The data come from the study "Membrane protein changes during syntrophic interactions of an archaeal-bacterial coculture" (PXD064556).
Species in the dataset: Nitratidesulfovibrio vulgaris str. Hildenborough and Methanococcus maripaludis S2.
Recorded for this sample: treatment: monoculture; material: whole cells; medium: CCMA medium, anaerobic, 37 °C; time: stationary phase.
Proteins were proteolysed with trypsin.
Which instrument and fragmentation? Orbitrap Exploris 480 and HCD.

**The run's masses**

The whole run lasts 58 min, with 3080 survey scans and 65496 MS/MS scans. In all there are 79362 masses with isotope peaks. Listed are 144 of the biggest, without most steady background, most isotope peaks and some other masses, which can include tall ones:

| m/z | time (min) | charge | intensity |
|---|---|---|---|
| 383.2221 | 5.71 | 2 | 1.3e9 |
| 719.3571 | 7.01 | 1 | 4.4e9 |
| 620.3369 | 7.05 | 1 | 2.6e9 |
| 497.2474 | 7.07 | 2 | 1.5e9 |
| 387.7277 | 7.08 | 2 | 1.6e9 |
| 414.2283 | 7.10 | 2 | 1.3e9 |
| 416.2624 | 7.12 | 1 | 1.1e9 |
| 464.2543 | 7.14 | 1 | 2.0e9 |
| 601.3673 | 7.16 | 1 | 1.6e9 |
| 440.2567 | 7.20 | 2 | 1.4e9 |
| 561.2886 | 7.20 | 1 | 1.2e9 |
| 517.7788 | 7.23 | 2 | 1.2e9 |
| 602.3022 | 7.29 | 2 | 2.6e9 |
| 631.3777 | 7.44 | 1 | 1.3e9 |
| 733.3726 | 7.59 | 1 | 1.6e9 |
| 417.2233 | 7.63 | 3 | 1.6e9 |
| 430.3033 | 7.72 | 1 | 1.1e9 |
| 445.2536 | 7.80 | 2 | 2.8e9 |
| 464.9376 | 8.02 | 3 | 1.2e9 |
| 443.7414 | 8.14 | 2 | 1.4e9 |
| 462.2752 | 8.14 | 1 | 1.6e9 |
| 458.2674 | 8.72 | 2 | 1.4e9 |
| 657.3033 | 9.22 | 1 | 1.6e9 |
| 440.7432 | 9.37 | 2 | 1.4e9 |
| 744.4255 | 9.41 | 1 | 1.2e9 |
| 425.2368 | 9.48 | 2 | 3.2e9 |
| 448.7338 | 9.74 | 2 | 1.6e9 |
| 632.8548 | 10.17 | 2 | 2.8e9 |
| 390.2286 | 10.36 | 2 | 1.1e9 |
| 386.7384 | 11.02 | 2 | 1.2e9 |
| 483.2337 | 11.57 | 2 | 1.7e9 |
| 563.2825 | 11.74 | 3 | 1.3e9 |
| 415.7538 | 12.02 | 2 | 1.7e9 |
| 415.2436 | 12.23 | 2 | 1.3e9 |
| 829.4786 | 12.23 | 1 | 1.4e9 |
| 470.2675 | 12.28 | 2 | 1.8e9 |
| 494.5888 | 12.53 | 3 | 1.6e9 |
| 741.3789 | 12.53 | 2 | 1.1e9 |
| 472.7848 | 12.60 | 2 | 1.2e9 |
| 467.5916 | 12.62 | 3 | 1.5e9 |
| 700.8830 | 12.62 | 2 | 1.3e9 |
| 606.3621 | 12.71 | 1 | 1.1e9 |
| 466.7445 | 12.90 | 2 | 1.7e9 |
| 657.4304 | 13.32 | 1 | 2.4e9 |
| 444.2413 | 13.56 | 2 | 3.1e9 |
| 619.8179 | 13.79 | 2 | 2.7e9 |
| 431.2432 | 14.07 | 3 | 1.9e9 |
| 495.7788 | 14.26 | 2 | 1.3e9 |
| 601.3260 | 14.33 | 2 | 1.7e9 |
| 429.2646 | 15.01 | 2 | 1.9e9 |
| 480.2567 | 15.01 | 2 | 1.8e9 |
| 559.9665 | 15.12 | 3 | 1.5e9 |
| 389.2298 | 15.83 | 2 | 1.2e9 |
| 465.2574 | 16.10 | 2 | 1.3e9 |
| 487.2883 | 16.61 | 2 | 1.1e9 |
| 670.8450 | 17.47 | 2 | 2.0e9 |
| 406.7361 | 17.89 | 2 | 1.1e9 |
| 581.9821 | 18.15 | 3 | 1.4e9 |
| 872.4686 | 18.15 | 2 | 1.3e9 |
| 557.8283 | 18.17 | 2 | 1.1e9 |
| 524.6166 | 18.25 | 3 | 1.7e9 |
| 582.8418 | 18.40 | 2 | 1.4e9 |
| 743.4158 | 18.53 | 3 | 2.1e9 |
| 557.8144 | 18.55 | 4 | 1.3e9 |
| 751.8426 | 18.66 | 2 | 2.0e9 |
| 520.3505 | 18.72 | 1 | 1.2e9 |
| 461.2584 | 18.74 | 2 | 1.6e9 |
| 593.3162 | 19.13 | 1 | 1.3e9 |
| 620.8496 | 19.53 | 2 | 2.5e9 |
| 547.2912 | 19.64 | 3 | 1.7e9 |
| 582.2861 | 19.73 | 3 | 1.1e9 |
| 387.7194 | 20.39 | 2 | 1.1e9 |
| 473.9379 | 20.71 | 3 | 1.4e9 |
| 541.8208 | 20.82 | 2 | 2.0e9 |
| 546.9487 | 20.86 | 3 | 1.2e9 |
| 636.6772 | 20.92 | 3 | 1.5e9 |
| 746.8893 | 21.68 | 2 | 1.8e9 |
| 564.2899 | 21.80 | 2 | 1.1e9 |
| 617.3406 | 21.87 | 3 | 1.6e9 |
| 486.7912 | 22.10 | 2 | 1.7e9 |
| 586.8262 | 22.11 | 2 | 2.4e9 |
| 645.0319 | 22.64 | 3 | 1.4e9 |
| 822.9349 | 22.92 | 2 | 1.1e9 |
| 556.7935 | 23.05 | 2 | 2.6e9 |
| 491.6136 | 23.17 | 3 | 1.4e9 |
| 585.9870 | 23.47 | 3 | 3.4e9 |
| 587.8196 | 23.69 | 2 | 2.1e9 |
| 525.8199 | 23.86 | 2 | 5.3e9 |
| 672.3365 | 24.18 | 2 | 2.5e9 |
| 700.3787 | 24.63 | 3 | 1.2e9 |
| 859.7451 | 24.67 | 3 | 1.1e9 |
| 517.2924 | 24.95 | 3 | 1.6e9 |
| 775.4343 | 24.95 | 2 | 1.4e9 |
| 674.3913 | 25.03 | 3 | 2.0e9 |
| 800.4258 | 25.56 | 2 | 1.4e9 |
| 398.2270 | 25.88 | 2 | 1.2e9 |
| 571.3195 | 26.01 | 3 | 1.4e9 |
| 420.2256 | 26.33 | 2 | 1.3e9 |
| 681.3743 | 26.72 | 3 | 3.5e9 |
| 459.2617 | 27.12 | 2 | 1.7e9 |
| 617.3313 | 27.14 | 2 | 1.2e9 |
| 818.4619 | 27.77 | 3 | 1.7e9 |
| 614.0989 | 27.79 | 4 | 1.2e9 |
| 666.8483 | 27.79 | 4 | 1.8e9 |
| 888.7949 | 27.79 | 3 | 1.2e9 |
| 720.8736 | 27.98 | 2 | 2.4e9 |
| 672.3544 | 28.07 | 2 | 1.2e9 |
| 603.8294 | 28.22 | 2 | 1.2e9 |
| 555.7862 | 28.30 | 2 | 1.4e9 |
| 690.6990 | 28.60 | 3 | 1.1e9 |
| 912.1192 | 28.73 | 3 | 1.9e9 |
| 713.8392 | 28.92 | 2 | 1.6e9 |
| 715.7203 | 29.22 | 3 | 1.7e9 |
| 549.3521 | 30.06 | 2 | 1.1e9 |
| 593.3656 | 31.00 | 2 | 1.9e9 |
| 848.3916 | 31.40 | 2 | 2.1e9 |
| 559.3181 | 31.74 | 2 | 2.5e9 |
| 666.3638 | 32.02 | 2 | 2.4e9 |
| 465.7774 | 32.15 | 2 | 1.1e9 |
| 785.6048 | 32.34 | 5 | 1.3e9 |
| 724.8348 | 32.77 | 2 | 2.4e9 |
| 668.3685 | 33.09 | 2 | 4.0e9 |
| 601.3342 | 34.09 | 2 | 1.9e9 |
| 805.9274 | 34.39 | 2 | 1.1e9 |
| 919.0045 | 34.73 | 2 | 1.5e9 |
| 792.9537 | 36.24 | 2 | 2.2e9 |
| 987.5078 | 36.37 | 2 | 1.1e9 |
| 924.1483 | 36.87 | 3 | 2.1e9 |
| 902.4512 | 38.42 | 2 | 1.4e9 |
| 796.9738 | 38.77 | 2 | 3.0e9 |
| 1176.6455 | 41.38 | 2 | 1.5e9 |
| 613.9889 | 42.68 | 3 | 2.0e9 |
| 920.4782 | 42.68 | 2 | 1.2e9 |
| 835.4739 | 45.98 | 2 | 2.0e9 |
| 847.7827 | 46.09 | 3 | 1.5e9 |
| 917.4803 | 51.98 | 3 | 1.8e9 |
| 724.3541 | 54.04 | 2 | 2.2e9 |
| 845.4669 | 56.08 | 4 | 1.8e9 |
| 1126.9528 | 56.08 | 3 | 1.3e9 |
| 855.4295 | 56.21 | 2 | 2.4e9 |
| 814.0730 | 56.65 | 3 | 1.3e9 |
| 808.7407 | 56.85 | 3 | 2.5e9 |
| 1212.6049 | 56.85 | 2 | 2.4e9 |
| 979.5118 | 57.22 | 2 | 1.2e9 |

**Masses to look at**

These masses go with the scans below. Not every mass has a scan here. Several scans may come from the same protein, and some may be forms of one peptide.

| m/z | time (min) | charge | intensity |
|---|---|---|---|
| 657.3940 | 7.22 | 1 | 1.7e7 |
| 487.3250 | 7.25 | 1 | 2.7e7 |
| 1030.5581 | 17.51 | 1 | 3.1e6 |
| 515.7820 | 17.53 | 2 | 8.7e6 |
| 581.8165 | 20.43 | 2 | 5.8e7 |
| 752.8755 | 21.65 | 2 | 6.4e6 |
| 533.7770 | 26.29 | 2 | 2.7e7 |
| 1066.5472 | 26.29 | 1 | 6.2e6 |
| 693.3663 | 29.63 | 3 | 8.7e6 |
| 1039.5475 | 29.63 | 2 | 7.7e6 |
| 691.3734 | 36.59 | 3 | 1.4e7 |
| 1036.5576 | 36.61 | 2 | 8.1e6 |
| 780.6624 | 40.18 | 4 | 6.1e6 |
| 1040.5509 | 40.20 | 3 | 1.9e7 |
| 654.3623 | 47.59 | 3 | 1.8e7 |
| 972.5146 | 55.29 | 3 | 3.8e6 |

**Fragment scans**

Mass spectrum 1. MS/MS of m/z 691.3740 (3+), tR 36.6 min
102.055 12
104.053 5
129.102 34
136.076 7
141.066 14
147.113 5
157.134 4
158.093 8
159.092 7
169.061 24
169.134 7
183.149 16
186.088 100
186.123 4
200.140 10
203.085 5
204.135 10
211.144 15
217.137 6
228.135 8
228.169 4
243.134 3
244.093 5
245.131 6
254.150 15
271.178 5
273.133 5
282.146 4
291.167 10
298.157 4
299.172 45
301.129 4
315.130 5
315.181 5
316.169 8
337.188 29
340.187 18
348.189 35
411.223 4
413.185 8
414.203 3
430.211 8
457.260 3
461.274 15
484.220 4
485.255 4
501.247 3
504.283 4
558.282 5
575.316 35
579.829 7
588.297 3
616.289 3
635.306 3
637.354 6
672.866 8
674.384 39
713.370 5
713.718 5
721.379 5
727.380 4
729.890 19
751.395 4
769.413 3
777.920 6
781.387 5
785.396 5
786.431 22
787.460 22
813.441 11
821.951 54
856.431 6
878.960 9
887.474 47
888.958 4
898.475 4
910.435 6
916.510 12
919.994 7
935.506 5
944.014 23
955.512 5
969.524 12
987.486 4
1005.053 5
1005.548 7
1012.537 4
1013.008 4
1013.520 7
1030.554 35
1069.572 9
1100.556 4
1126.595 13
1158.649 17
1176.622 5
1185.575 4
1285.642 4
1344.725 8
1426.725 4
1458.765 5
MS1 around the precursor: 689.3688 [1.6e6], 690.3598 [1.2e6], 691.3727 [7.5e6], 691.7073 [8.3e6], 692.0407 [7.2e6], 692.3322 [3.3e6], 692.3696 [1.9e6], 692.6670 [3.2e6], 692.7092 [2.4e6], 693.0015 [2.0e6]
Best hit: ANLMALNWKNEIVNIGSGK
Est. probability: 99%
Protein: UDP-glucose 4-epimerase related (MMP1090, Q6LYA1)
Fragment ions: {"147.113": "y1", "204.135": "y2", "291.167": "y3", "348.189": "y4", "461.274": "y5", "575.316": "y6", "674.384": "y7", "916.510": "y9", "1030.554": "y10", "1158.649": "y11", "579.829": "y11(2+)", "1344.725": "y12", "672.866": "y12(2+)", "1458.765": "y13", "729.890": "y13(2+)", "786.431": "y14(2+)", "821.951": "y15(2+)", "887.474": "y16(2+)", "944.014": "y17(2+)", "186.088": "b2", "299.172": "b3", "430.211": "b4", "501.247": "b5", "1285.642": "b11", "129.102": "y1-H2O", "186.123": "y2-H2O", "1012.537": "y10-H2O", "1013.520": "y10-NH3", "721.379": "y13-NH3(2+)", "777.920": "y14-NH3(2+)", "813.441": "y15-NH3(2+)", "878.960": "y16-NH3(2+)", "935.506": "y17-NH3(2+)", "169.061": "b2-NH3", "282.146": "b3-NH3", "413.185": "b4-NH3", "484.220": "b5-NH3", "158.093": "a2", "271.178": "a3", "200.140": "int NL-CO", "203.085": "int MA", "217.137": "int LM-CO", "228.135": "int NL", "243.134": "int EI", "244.093": "int NE", "245.131": "int LM", "273.133": "int NW-CO", "301.129": "int NW", "315.181": "int WK", "316.169": "int LMA", "485.255": "int ALNW", "102.055": "Imm-E", "104.053": "Imm-M", "159.092": "Imm-W"}

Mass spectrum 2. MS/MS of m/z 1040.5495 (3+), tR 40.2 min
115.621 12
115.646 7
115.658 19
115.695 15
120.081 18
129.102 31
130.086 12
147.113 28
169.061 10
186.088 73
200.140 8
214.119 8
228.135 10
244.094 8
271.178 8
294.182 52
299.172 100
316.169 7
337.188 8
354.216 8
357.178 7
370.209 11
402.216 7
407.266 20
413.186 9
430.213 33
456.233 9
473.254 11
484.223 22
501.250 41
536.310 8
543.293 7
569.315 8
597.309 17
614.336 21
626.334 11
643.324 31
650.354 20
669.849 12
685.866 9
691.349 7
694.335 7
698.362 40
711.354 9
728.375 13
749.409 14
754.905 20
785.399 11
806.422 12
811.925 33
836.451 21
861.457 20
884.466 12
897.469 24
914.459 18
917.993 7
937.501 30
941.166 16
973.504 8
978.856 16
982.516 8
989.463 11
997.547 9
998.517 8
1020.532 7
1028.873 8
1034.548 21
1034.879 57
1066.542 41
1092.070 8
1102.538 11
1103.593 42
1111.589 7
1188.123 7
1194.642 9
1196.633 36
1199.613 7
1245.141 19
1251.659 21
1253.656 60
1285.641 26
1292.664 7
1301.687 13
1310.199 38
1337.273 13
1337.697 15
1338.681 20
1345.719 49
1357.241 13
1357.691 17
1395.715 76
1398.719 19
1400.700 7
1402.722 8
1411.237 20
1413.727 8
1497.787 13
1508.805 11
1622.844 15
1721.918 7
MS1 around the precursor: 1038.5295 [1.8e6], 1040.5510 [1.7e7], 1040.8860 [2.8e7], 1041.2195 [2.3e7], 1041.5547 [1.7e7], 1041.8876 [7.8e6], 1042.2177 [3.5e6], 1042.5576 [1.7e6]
Relative to scan 1, the neutral mass is about 1047.53 Da heavier. Shared peaks include scan 1's b2, b3, b4, b5, b11 and y1. Shifted by that mass: that scan's y2 to 1251.659 (y11 here), y3 to 1338.681 (y12 here), y4 to 1395.715 (y13 here), y5 to 1508.805 (y14 here), y6 to 1622.844 (y15 here).
Best hit: ANLMALNWKNEIVNIGSGKETSVNELFK
Est. probability: 99%
Protein: UDP-glucose 4-epimerase related (MMP1090, Q6LYA1)
Fragment ions: {"147.113": "y1", "294.182": "y2", "407.266": "y3", "536.310": "y4", "650.354": "y5", "836.451": "y7", "937.501": "y8", "1066.542": "y9", "1194.642": "y10", "1251.659": "y11", "626.334": "y11(2+)", "1338.681": "y12", "669.849": "y12(2+)", "1395.715": "y13", "698.362": "y13(2+)", "1508.805": "y14", "754.905": "y14(2+)", "1622.844": "y15", "811.925": "y15(2+)", "1721.918": "y16", "861.457": "y16(2+)", "917.993": "y17(2+)", "982.516": "y18(2+)", "1103.593": "y20(2+)", "1196.633": "y21(2+)", "1253.656": "y22(2+)", "1310.199": "y23(2+)", "1345.719": "y24(2+)", "1411.237": "y25(2+)", "978.856": "y26(3+)", "186.088": "b2", "299.172": "b3", "430.213": "b4", "501.250": "b5", "614.336": "b6", "728.375": "b7", "914.459": "b8", "1285.641": "b11", "643.324": "b11(2+)", "1398.719": "b12", "1497.787": "b13", "806.422": "b14(2+)", "1092.070": "b20(2+)", "1292.664": "b24(2+)", "1413.727": "b26(2+)", "129.102": "y1-H2O", "130.086": "y1-NH3", "1188.123": "y21-NH3(2+)", "1245.141": "y22-NH3(2+)", "1301.687": "y23-NH3(2+)", "1402.722": "y25-NH3(2+)", "169.061": "b2-NH3", "413.186": "b4-NH3", "484.223": "b5-NH3", "597.309": "b6-NH3", "711.354": "b7-NH3", "691.349": "b12-NH3(2+)", "271.178": "a3", "402.216": "a4", "473.254": "a5", "1034.548": "parent-H2O(3+)", "1034.879": "parent-NH3(3+)", "200.140": "int NL-CO", "214.119": "int VN", "228.135": "int NL", "244.094": "int NE", "316.169": "int LMA", "357.178": "int NEI", "120.081": "Imm-F"}

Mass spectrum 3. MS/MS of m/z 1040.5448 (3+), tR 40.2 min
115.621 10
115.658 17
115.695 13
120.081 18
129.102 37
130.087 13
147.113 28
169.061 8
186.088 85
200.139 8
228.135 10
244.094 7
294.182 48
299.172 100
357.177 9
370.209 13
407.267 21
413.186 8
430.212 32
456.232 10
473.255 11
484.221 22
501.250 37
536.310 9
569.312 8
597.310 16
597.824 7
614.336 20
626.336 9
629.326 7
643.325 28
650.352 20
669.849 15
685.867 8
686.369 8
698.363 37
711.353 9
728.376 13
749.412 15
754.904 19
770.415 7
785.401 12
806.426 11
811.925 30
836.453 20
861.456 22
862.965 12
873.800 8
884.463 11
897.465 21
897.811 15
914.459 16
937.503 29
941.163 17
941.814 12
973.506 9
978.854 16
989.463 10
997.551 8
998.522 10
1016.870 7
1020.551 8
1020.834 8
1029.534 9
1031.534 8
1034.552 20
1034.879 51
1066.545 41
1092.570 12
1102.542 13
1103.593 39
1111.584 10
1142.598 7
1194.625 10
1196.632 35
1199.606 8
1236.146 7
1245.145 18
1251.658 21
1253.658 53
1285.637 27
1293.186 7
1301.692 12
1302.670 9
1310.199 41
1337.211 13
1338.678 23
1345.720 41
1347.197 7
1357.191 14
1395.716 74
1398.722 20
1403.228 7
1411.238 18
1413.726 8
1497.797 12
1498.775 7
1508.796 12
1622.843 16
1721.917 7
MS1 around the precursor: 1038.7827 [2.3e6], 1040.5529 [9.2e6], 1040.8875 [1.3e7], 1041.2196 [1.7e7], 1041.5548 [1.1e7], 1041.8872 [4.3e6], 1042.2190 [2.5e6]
Same precursor as scan 2 and at about the same time. Recurring here: that scan's y16(2+), y20(2+), y21(2+), y22(2+), y23(2+), y24(2+), y25(2+) and y26(3+).
Best hit: ANLMALNWKNEIVNIGSGKETSVNELFK
Est. probability: 99%
Protein: UDP-glucose 4-epimerase related (MMP1090, Q6LYA1)
Fragment ions: {"147.113": "y1", "294.182": "y2", "407.267": "y3", "536.310": "y4", "650.352": "y5", "836.453": "y7", "937.503": "y8", "1066.545": "y9", "597.824": "y10(2+)", "1251.658": "y11", "626.336": "y11(2+)", "669.849": "y12(2+)", "1395.716": "y13", "698.363": "y13(2+)", "1508.796": "y14", "754.904": "y14(2+)", "1622.843": "y15", "811.925": "y15(2+)", "1721.917": "y16", "861.456": "y16(2+)", "1103.593": "y20(2+)", "1196.632": "y21(2+)", "1253.658": "y22(2+)", "1310.199": "y23(2+)", "1345.720": "y24(2+)", "1411.238": "y25(2+)", "941.163": "y25(3+)", "978.854": "y26(3+)", "1016.870": "y27(3+)", "186.088": "b2", "299.172": "b3", "430.212": "b4", "501.250": "b5", "614.336": "b6", "728.376": "b7", "914.459": "b8", "1285.637": "b11", "643.325": "b11(2+)", "1398.722": "b12", "1497.797": "b13", "806.426": "b14(2+)", "862.965": "b15(2+)", "1142.598": "b21(2+)", "1357.191": "b25(2+)", "1413.726": "b26(2+)", "129.102": "y1-H2O", "130.087": "y1-NH3", "1245.145": "y22-NH3(2+)", "1301.692": "y23-NH3(2+)", "1337.211": "y24-NH3(2+)", "169.061": "b2-NH3", "413.186": "b4-NH3", "484.221": "b5-NH3", "597.310": "b6-NH3", "711.353": "b7-NH3", "473.255": "a5", "1034.552": "parent-H2O(3+)", "1034.879": "parent-NH3(3+)", "200.139": "int NL-CO", "228.135": "int NL", "244.094": "int NE", "357.177": "int NEI", "120.081": "Imm-F"}

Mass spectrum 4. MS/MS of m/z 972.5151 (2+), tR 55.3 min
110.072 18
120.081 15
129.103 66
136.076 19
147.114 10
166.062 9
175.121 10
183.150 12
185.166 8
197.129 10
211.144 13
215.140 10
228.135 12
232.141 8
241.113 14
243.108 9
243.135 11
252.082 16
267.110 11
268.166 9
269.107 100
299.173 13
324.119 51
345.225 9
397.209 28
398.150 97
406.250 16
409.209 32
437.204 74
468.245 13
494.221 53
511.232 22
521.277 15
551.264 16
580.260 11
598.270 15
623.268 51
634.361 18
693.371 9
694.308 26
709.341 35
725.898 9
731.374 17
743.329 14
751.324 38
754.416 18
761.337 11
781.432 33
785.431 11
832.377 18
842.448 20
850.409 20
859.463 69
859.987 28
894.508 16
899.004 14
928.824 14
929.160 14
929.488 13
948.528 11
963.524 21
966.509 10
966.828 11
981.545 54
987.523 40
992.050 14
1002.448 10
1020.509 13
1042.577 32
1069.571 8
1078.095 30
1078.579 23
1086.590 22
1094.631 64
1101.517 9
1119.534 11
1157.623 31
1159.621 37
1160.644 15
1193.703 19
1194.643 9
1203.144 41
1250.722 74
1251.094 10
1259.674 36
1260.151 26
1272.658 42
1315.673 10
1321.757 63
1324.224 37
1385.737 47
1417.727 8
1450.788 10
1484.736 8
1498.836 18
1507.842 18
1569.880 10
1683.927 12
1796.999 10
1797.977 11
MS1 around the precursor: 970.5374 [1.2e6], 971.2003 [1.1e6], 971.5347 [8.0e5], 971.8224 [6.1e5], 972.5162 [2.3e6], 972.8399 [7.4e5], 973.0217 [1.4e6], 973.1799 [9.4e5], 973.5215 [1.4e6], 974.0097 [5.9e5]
Best hit: [-17.0265]-QDPLGEAGVISIFIDKMK
Est. probability: 99%
Protein: UDP-glucose 4-epimerase related (MMP1090, Q6LYA1)
Fragment ions: {"147.114": "y1", "406.250": "y3", "521.277": "y4", "634.361": "y5", "781.432": "y6", "894.508": "y7", "981.545": "y8", "1094.631": "y9", "1193.703": "y10", "1250.722": "y11", "1321.757": "y12", "1450.788": "y13", "725.898": "y13(2+)", "1507.842": "y14", "754.416": "y14(2+)", "324.119": "b3", "437.204": "b4", "494.221": "b5", "623.268": "b6", "694.308": "b7", "751.324": "b8", "129.103": "y1-H2O", "832.377": "b9-H2O", "409.209": "a4", "228.135": "int AGV", "268.166": "int PLG", "397.209": "int PLGE", "468.245": "int PLGEA", "120.081": "Imm-F"}
Likely interfering peptide: MHELSYATSVLNAILDAVKQQEELGR (3+), giving y1 175.121, y2 232.141, b2 269.107, y3 345.225, b3 398.150, b4 511.232, b5 598.270, y6 731.374, y8 987.523, y9 1086.590, y10 1157.623, y11 1272.658, y12 1385.737, y16 1796.999

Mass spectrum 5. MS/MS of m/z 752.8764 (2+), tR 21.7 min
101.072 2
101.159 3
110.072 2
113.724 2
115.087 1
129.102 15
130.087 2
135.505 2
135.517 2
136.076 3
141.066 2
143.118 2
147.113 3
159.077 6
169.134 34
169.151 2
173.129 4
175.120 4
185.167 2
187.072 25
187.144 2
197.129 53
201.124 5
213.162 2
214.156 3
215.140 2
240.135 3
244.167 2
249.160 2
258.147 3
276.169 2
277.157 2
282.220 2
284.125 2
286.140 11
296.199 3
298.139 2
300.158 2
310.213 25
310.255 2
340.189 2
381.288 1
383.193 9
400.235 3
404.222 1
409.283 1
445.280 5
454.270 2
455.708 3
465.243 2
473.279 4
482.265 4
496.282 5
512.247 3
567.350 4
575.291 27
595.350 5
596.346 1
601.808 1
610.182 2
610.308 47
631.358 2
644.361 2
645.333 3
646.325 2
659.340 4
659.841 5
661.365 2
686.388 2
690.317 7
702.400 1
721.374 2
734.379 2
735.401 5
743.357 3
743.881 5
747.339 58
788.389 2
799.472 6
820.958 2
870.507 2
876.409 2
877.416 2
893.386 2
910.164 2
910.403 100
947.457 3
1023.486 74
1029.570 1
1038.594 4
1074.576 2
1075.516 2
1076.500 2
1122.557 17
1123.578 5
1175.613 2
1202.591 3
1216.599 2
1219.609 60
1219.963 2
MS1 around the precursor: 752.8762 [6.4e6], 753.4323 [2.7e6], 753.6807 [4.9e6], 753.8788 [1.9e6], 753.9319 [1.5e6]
Best hit: GEVPVIYGDGNQTR
Est. probability: 99%
Protein: UDP-glucose 4-epimerase related (MMP1090, Q6LYA1)
Fragment ions: {"175.120": "y1", "276.169": "y2", "404.222": "y3", "575.291": "y5", "690.317": "y6", "747.339": "y7", "910.403": "y8", "455.708": "y8(2+)", "1023.486": "y9", "512.247": "y9(2+)", "1122.557": "y10", "1219.609": "y11", "610.308": "y11(2+)", "659.841": "y12(2+)", "187.072": "b2", "286.140": "b3", "383.193": "b4", "482.265": "b5", "595.350": "b6", "1202.591": "y11-NH3", "159.077": "a2", "258.147": "a3", "454.270": "a5", "567.350": "a6", "169.134": "int VP-CO", "185.167": "int VI-CO", "197.129": "int VP", "213.162": "int VI", "249.160": "int IY-CO", "277.157": "int IY", "296.199": "int VPV", "310.213": "int PVI", "409.283": "int VPVI", "473.279": "int PVIY", "101.072": "Imm-Q", "136.076": "Imm-Y"}

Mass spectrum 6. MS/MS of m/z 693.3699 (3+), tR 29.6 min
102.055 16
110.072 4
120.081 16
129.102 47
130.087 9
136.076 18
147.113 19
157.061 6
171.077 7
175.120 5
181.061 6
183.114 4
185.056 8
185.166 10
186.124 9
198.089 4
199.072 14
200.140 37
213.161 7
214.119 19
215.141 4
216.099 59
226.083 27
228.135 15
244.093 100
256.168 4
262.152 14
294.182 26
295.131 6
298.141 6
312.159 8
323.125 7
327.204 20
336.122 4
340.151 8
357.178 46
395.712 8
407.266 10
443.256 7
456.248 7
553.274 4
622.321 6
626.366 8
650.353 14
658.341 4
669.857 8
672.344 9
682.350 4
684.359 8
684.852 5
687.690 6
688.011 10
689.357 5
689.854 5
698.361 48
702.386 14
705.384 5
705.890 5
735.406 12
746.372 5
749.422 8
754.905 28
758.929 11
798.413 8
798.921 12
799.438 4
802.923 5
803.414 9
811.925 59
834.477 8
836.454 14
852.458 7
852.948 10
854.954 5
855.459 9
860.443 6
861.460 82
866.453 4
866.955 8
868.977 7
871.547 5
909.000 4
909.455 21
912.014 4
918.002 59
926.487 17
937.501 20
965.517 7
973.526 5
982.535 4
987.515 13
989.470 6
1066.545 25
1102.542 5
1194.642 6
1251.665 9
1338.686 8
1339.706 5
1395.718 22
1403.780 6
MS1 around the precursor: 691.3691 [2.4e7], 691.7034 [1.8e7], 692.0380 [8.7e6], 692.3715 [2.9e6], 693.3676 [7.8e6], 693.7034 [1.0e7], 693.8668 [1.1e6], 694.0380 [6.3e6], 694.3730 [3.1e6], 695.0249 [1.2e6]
Compared with scan 3, this peptide measures about 1041.52 Da lighter. The peaks in common include scan 3's y9, y11, y12(2+), y13, y13(2+), y14(2+), y15(2+) and y16(2+).
Best hit: NEIVNIGSGKETSVNELFK
Est. probability: 99%
Protein: UDP-glucose 4-epimerase related (MMP1090, Q6LYA1)
Fragment ions: {"147.113": "y1", "294.182": "y2", "407.266": "y3", "650.353": "y5", "749.422": "y6", "836.454": "y7", "937.501": "y8", "1066.545": "y9", "1194.642": "y10", "1251.665": "y11", "1338.686": "y12", "669.857": "y12(2+)", "1395.718": "y13", "698.361": "y13(2+)", "754.905": "y14(2+)", "811.925": "y15(2+)", "861.460": "y16(2+)", "918.002": "y17(2+)", "244.093": "b2", "357.178": "b3", "456.248": "b4", "129.102": "y1-H2O", "130.087": "y1-NH3", "689.357": "y13-H2O(2+)", "689.854": "y13-NH3(2+)", "802.923": "y15-H2O(2+)", "803.414": "y15-NH3(2+)", "852.458": "y16-H2O(2+)", "852.948": "y16-NH3(2+)", "909.000": "y17-H2O(2+)", "973.526": "y18-H2O(2+)", "226.083": "b2-H2O", "340.151": "b3-NH3", "216.099": "a2", "687.690": "parent-NH3(3+)", "185.166": "int IV-CO", "186.124": "int GK", "200.140": "int NI-CO", "213.161": "int IV", "214.119": "int VN", "228.135": "int NI", "327.204": "int IVN", "102.055": "Imm-E", "120.081": "Imm-F"}

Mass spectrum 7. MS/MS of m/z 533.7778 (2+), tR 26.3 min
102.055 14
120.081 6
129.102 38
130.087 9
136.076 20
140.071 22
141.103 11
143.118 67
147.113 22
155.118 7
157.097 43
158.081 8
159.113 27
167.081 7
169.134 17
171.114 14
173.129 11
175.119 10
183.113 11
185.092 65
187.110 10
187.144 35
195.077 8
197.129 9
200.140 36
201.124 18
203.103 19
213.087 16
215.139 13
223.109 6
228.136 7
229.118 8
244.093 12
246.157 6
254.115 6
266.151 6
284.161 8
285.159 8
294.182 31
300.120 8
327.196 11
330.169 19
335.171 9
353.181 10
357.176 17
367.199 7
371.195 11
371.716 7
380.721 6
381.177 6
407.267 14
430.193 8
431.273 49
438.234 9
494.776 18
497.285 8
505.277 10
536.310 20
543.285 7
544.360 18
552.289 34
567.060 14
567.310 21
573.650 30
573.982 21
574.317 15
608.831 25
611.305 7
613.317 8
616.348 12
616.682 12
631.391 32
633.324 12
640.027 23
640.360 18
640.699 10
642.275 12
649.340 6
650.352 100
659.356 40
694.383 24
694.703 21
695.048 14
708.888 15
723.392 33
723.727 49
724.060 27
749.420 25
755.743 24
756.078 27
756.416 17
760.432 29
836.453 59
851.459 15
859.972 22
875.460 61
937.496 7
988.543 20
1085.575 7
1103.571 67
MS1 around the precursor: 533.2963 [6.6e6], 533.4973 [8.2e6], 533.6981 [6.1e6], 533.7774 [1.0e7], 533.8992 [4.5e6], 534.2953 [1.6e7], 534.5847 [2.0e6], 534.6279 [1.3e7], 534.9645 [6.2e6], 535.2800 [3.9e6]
Relative to scan 6, this peptide measures about 1011.55 Da lighter. Recurring here: scan 6's y1, y2, y3, y5, y6, y7 and y8.
Best hit: ETSVNELFK
Est. probability: 99%
Protein: UDP-glucose 4-epimerase related (MMP1090, Q6LYA1)
Fragment ions: {"147.113": "y1", "294.182": "y2", "407.267": "y3", "536.310": "y4", "650.352": "y5", "749.420": "y6", "836.453": "y7", "937.496": "y8", "129.102": "y1-H2O", "130.087": "y1-NH3", "633.324": "y5-NH3", "213.087": "b2-H2O", "300.120": "b3-H2O", "642.275": "b6-H2O", "102.055": "a1", "203.103": "a2", "120.081": "Imm-F"}
Likely interfering peptide: SPVTIDIDESIGKAR (3+), giving y1 175.119, b2 185.092, y2 246.157, b3 284.161, y4 431.273, y5 544.360, b6 613.317, y6 631.391, y7 760.432, y8 875.460, y9 988.543, y10 1103.571

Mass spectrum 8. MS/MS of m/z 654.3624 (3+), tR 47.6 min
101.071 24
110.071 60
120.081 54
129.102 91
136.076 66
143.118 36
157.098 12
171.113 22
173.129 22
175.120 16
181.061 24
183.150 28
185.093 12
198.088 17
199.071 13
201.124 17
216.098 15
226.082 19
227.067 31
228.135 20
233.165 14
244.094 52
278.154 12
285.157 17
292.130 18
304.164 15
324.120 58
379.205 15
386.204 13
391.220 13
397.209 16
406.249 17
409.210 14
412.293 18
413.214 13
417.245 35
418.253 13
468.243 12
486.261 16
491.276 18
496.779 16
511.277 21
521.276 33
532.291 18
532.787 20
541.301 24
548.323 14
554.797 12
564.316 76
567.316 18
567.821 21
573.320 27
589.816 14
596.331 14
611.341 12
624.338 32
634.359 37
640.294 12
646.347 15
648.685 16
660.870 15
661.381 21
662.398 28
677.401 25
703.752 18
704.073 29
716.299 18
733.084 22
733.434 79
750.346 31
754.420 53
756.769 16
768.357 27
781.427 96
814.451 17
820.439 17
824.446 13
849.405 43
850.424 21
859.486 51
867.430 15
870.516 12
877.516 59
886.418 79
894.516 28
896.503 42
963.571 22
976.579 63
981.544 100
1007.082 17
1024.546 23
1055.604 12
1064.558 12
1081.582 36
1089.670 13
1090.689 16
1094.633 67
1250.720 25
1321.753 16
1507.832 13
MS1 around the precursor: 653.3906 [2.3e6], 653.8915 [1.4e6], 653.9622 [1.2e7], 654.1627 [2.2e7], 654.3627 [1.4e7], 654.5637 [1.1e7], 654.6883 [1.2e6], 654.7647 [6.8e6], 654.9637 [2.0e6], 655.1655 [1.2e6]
Against scan 4, this peptide measures about 17.05 Da heavier. Recurring here: that scan's y6, y7, y8, y9, y11, y12, y14 and y14(2+). Shifted by that mass: that scan's b8 to 768.357.
Best hit: QDPLGEAGVISIFIDKMK
Est. probability: 90%
Protein: UDP-glucose 4-epimerase related (MMP1090, Q6LYA1)
Fragment ions: {"278.154": "y2", "406.249": "y3", "521.276": "y4", "634.359": "y5", "781.427": "y6", "391.220": "y6(2+)", "894.516": "y7", "981.544": "y8", "491.276": "y8(2+)", "1094.633": "y9", "1250.720": "y11", "1321.753": "y12", "661.381": "y12(2+)", "1507.832": "y14", "754.420": "y14(2+)", "859.486": "y16(2+)", "244.094": "b2", "640.294": "b6", "768.357": "b8", "867.430": "b9", "129.102": "y1-H2O", "226.082": "b2-H2O", "227.067": "b2-NH3", "324.120": "b3-NH3", "750.346": "b8-H2O", "849.405": "b9-H2O", "101.071": "a1", "216.098": "a2", "648.685": "parent-NH3(3+)", "228.135": "int AGV", "397.209": "int PLGE", "468.243": "int PLGEA", "120.081": "Imm-F"}

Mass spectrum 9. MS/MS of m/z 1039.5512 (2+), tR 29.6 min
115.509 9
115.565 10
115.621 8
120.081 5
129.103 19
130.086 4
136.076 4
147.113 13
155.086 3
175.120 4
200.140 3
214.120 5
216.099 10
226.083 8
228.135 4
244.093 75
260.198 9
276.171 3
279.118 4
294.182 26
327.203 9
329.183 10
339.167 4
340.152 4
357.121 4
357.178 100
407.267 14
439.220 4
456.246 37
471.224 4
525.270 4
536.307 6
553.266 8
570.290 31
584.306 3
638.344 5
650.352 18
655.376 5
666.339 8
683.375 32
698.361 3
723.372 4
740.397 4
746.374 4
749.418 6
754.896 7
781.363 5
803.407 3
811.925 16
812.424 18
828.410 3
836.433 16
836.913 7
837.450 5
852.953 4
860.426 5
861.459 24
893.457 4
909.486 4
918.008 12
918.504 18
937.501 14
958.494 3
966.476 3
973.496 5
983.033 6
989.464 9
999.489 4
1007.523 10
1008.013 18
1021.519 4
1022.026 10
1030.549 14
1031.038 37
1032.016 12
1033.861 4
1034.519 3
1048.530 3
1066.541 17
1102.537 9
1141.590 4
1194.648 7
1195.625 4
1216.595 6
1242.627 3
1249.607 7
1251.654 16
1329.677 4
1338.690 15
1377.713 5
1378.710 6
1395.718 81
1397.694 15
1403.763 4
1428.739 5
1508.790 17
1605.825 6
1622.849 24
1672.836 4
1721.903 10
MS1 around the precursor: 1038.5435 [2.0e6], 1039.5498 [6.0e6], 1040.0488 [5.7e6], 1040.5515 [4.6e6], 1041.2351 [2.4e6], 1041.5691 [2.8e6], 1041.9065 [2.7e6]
Same neutral mass as scan 6, at another charge and at about the same time. The peaks in common include that scan's y11, y12, y13, y13(2+), y14(2+), y15(2+), y16(2+) and y17(2+).
Best hit: NEIVNIGSGKETSVNELFK
Est. probability: 99%
Protein: UDP-glucose 4-epimerase related (MMP1090, Q6LYA1)
Fragment ions: {"147.113": "y1", "294.182": "y2", "407.267": "y3", "536.307": "y4", "650.352": "y5", "749.418": "y6", "937.501": "y8", "1066.541": "y9", "1194.648": "y10", "1251.654": "y11", "1338.690": "y12", "1395.718": "y13", "698.361": "y13(2+)", "1508.790": "y14", "754.896": "y14(2+)", "1622.849": "y15", "811.925": "y15(2+)", "1721.903": "y16", "861.459": "y16(2+)", "918.008": "y17(2+)", "244.093": "b2", "357.178": "b3", "456.246": "b4", "570.290": "b5", "683.375": "b6", "740.397": "b7", "1141.590": "b11", "1242.627": "b12", "1329.677": "b13", "1428.739": "b14", "129.103": "y1-H2O", "130.086": "y1-NH3", "276.171": "y2-H2O", "1048.530": "y9-H2O", "525.270": "y9-NH3(2+)", "1377.713": "y13-H2O", "1605.825": "y15-NH3", "803.407": "y15-NH3(2+)", "852.953": "y16-NH3(2+)", "909.486": "y17-NH3(2+)", "226.083": "b2-H2O", "339.167": "b3-H2O", "340.152": "b3-NH3", "439.220": "b4-NH3", "553.266": "b5-NH3", "666.339": "b6-NH3", "723.372": "b7-NH3", "216.099": "a2", "329.183": "a3", "655.376": "a6", "1030.549": "parent-H2O(2+)", "1031.038": "parent-NH3(2+)", "200.140": "int NI-CO", "214.120": "int VN", "228.135": "int NI", "327.203": "int IVN", "120.081": "Imm-F", "812.424": "y15(2+)+i", "918.504": "y17(2+)+i", "1378.710": "y13-H2O+i"}

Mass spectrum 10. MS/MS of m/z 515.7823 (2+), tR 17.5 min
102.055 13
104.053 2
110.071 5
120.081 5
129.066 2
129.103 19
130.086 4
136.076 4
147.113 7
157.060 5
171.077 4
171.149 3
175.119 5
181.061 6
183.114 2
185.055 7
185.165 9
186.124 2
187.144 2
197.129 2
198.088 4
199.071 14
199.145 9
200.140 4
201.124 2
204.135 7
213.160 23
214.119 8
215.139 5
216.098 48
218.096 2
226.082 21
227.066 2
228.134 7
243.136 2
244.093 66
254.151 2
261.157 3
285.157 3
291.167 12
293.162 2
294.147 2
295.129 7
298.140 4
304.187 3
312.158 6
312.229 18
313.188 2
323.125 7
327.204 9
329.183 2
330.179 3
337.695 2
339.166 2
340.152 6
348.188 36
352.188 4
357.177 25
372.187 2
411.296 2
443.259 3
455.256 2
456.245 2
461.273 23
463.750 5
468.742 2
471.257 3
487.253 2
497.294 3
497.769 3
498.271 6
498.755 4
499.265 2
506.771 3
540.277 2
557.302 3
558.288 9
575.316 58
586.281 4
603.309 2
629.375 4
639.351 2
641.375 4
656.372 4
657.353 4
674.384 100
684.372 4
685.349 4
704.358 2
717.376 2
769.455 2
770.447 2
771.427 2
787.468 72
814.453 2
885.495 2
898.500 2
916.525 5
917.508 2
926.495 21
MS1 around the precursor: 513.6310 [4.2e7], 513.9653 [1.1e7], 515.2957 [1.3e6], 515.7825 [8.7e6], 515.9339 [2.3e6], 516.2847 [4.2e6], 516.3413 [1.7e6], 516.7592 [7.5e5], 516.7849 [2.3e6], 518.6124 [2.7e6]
Against scan 1, this peptide measures about 1041.55 Da lighter. Shared peaks include scan 1's y1, y2, y3, y4, y5, y6 and y7. Moved by the same mass: scan 1's b11 to 244.093 (b2 here).
Best hit: NEIVNIGSGK
Est. probability: 99%
Protein: UDP-glucose 4-epimerase related (MMP1090, Q6LYA1)
Fragment ions: {"147.113": "y1", "204.135": "y2", "291.167": "y3", "348.188": "y4", "461.273": "y5", "575.316": "y6", "674.384": "y7", "337.695": "y7(2+)", "787.468": "y8", "244.093": "b2", "357.177": "b3", "456.245": "b4", "129.103": "y1-H2O", "130.086": "y1-NH3", "186.124": "y2-H2O", "330.179": "y4-H2O", "443.259": "y5-H2O", "557.302": "y6-H2O", "558.288": "y6-NH3", "656.372": "y7-H2O", "657.353": "y7-NH3", "769.455": "y8-H2O", "770.447": "y8-NH3", "898.500": "y9-H2O", "226.082": "b2-H2O", "227.066": "b2-NH3", "339.166": "b3-H2O", "340.152": "b3-NH3", "216.098": "a2", "329.183": "a3", "506.771": "parent-H2O(2+)", "185.165": "int IV-CO", "200.140": "int NI-CO", "213.160": "int IV", "214.119": "int VN", "215.139": "int EI-CO", "228.134": "int NI", "243.136": "int EI", "285.157": "int NIG", "327.204": "int IVN", "372.187": "int NIGS", "102.055": "Imm-E"}

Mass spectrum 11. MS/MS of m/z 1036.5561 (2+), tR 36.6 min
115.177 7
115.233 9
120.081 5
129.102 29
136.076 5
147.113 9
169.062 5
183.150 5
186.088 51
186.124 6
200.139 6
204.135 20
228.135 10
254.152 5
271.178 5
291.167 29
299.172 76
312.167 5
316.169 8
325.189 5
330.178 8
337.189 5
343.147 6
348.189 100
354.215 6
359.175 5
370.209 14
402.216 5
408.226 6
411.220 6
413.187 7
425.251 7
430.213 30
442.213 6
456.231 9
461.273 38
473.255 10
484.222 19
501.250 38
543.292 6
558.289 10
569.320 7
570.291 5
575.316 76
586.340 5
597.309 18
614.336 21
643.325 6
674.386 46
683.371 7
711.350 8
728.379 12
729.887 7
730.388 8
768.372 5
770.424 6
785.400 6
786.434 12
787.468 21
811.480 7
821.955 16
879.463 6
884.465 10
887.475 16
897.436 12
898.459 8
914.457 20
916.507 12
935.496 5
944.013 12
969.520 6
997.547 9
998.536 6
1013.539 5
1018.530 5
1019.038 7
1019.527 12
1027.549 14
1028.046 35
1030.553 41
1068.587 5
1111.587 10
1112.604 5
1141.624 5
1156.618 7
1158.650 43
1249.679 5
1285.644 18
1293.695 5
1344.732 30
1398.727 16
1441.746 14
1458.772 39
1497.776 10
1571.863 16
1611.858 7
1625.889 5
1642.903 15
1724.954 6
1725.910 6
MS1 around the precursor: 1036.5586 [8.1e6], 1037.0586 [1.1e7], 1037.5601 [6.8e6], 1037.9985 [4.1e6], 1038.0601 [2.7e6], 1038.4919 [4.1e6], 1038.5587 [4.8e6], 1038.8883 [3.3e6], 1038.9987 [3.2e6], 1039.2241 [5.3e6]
Same neutral mass as scan 1, at another charge and at about the same time. The peaks in common include scan 1's y11, y12, y13, y13(2+), y14(2+), y15(2+), y16(2+) and y17(2+).
Best hit: ANLMALNWKNEIVNIGSGK
Est. probability: 99%
Protein: UDP-glucose 4-epimerase related (MMP1090, Q6LYA1)
Fragment ions: {"147.113": "y1", "204.135": "y2", "291.167": "y3", "348.189": "y4", "461.273": "y5", "575.316": "y6", "674.386": "y7", "787.468": "y8", "916.507": "y9", "1030.553": "y10", "1158.650": "y11", "1344.732": "y12", "1458.772": "y13", "729.887": "y13(2+)", "1571.863": "y14", "786.434": "y14(2+)", "1642.903": "y15", "821.955": "y15(2+)", "887.475": "y16(2+)", "944.013": "y17(2+)", "186.088": "b2", "299.172": "b3", "430.213": "b4", "501.250": "b5", "614.336": "b6", "728.379": "b7", "914.457": "b8", "1285.644": "b11", "643.325": "b11(2+)", "1398.727": "b12", "129.102": "y1-H2O", "186.124": "y2-H2O", "330.178": "y4-H2O", "558.289": "y6-NH3", "1141.624": "y11-NH3", "1441.746": "y13-NH3", "935.496": "y17-NH3(2+)", "169.062": "b2-NH3", "413.187": "b4-NH3", "484.222": "b5-NH3", "597.309": "b6-NH3", "711.350": "b7-NH3", "897.436": "b8-NH3", "570.291": "b10-NH3(2+)", "271.178": "a3", "402.216": "a4", "473.255": "a5", "586.340": "a6", "1027.549": "parent-H2O(2+)", "1028.046": "parent-NH3(2+)", "200.139": "int NL-CO", "228.135": "int NL", "316.169": "int LMA", "359.175": "int NLM", "730.388": "y13(2+)+i"}

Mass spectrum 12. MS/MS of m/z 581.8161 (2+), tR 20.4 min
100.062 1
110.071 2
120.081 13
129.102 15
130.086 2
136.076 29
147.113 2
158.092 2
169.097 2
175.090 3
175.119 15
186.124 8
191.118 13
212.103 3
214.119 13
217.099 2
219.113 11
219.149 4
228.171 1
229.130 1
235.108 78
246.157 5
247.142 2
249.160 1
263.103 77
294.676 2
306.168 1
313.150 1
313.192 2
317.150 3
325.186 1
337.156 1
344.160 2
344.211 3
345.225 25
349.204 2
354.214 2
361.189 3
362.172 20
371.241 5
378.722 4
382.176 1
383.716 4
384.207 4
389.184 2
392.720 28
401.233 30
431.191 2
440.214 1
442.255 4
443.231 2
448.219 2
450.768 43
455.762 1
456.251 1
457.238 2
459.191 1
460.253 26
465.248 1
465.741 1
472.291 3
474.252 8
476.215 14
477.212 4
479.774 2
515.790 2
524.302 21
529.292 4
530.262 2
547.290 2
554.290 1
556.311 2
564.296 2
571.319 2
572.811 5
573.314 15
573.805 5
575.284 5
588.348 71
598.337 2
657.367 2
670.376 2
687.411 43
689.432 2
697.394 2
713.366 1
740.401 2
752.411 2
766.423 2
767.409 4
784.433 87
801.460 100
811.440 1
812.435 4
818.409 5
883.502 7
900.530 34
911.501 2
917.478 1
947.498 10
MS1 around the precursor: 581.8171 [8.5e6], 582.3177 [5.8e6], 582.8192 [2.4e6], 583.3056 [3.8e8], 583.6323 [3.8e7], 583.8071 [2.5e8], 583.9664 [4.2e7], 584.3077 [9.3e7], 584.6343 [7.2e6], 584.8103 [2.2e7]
Best hit: DFVNVKDVAR
Est. probability: 99%
Protein: UDP-glucose 4-epimerase related (MMP1090, Q6LYA1)
Fragment ions: {"175.119": "y1", "246.157": "y2", "345.225": "y3", "460.253": "y4", "588.348": "y5", "294.676": "y5(2+)", "687.411": "y6", "344.211": "y6(2+)", "801.460": "y7", "401.233": "y7(2+)", "900.530": "y8", "450.768": "y8(2+)", "524.302": "y9(2+)", "263.103": "b2", "362.172": "b3", "476.215": "b4", "575.284": "b5", "818.409": "b7", "917.478": "b8", "158.092": "y1-NH3", "229.130": "y2-NH3", "443.231": "y4-NH3", "571.319": "y5-NH3", "784.433": "y7-NH3", "392.720": "y7-NH3(2+)", "883.502": "y8-NH3", "442.255": "y8-NH3(2+)", "515.790": "y9-NH3(2+)", "344.160": "b3-H2O", "459.191": "b4-NH3", "235.108": "a2", "448.219": "a4", "547.290": "a5", "572.811": "parent-H2O(2+)", "186.124": "int VN-CO", "214.119": "int VN", "219.149": "int FV-CO", "228.171": "int VK", "247.142": "int FV", "361.189": "int FVN", "457.238": "int NVKD", "120.081": "Imm-F"}

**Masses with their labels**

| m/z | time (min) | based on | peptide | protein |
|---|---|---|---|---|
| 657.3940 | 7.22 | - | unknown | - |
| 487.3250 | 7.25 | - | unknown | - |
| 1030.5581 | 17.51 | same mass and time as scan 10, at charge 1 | NEIVNIGSGK | UDP-glucose 4-epimerase related (Q6LYA1) |
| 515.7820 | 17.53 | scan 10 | NEIVNIGSGK | UDP-glucose 4-epimerase related (Q6LYA1) |
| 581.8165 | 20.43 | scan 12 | DFVNVKDVAR | UDP-glucose 4-epimerase related (Q6LYA1) |
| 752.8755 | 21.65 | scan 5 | GEVPVIYGDGNQTR | UDP-glucose 4-epimerase related (Q6LYA1) |
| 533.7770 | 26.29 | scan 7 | ETSVNELFK | UDP-glucose 4-epimerase related (Q6LYA1) |
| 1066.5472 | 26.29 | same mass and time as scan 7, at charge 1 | ETSVNELFK | UDP-glucose 4-epimerase related (Q6LYA1) |
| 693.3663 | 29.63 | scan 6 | NEIVNIGSGKETSVNELFK | UDP-glucose 4-epimerase related (Q6LYA1) |
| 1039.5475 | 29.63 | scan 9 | NEIVNIGSGKETSVNELFK | UDP-glucose 4-epimerase related (Q6LYA1) |
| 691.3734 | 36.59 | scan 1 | ANLMALNWKNEIVNIGSGK | UDP-glucose 4-epimerase related (Q6LYA1) |
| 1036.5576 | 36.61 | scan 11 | ANLMALNWKNEIVNIGSGK | UDP-glucose 4-epimerase related (Q6LYA1) |
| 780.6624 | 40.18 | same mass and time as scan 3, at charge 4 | ANLMALNWKNEIVNIGSGKETSVNELFK | UDP-glucose 4-epimerase related (Q6LYA1) |
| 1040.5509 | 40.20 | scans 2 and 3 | ANLMALNWKNEIVNIGSGKETSVNELFK | UDP-glucose 4-epimerase related (Q6LYA1) |
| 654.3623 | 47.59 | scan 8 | QDPLGEAGVISIFIDKMK | UDP-glucose 4-epimerase related (Q6LYA1) |
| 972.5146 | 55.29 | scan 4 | [-17.0265]-QDPLGEAGVISIFIDKMK | UDP-glucose 4-epimerase related (Q6LYA1) |

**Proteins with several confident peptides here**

- Scans 1, 2, 3, 4, 5, 6, 7, 8, 9, 10, 11 and 12: 8 peptides of UDP-glucose 4-epimerase related (MMP1090, Q6LYA1). These scans cover residues 186-203 and 205-256 of its 306 residues.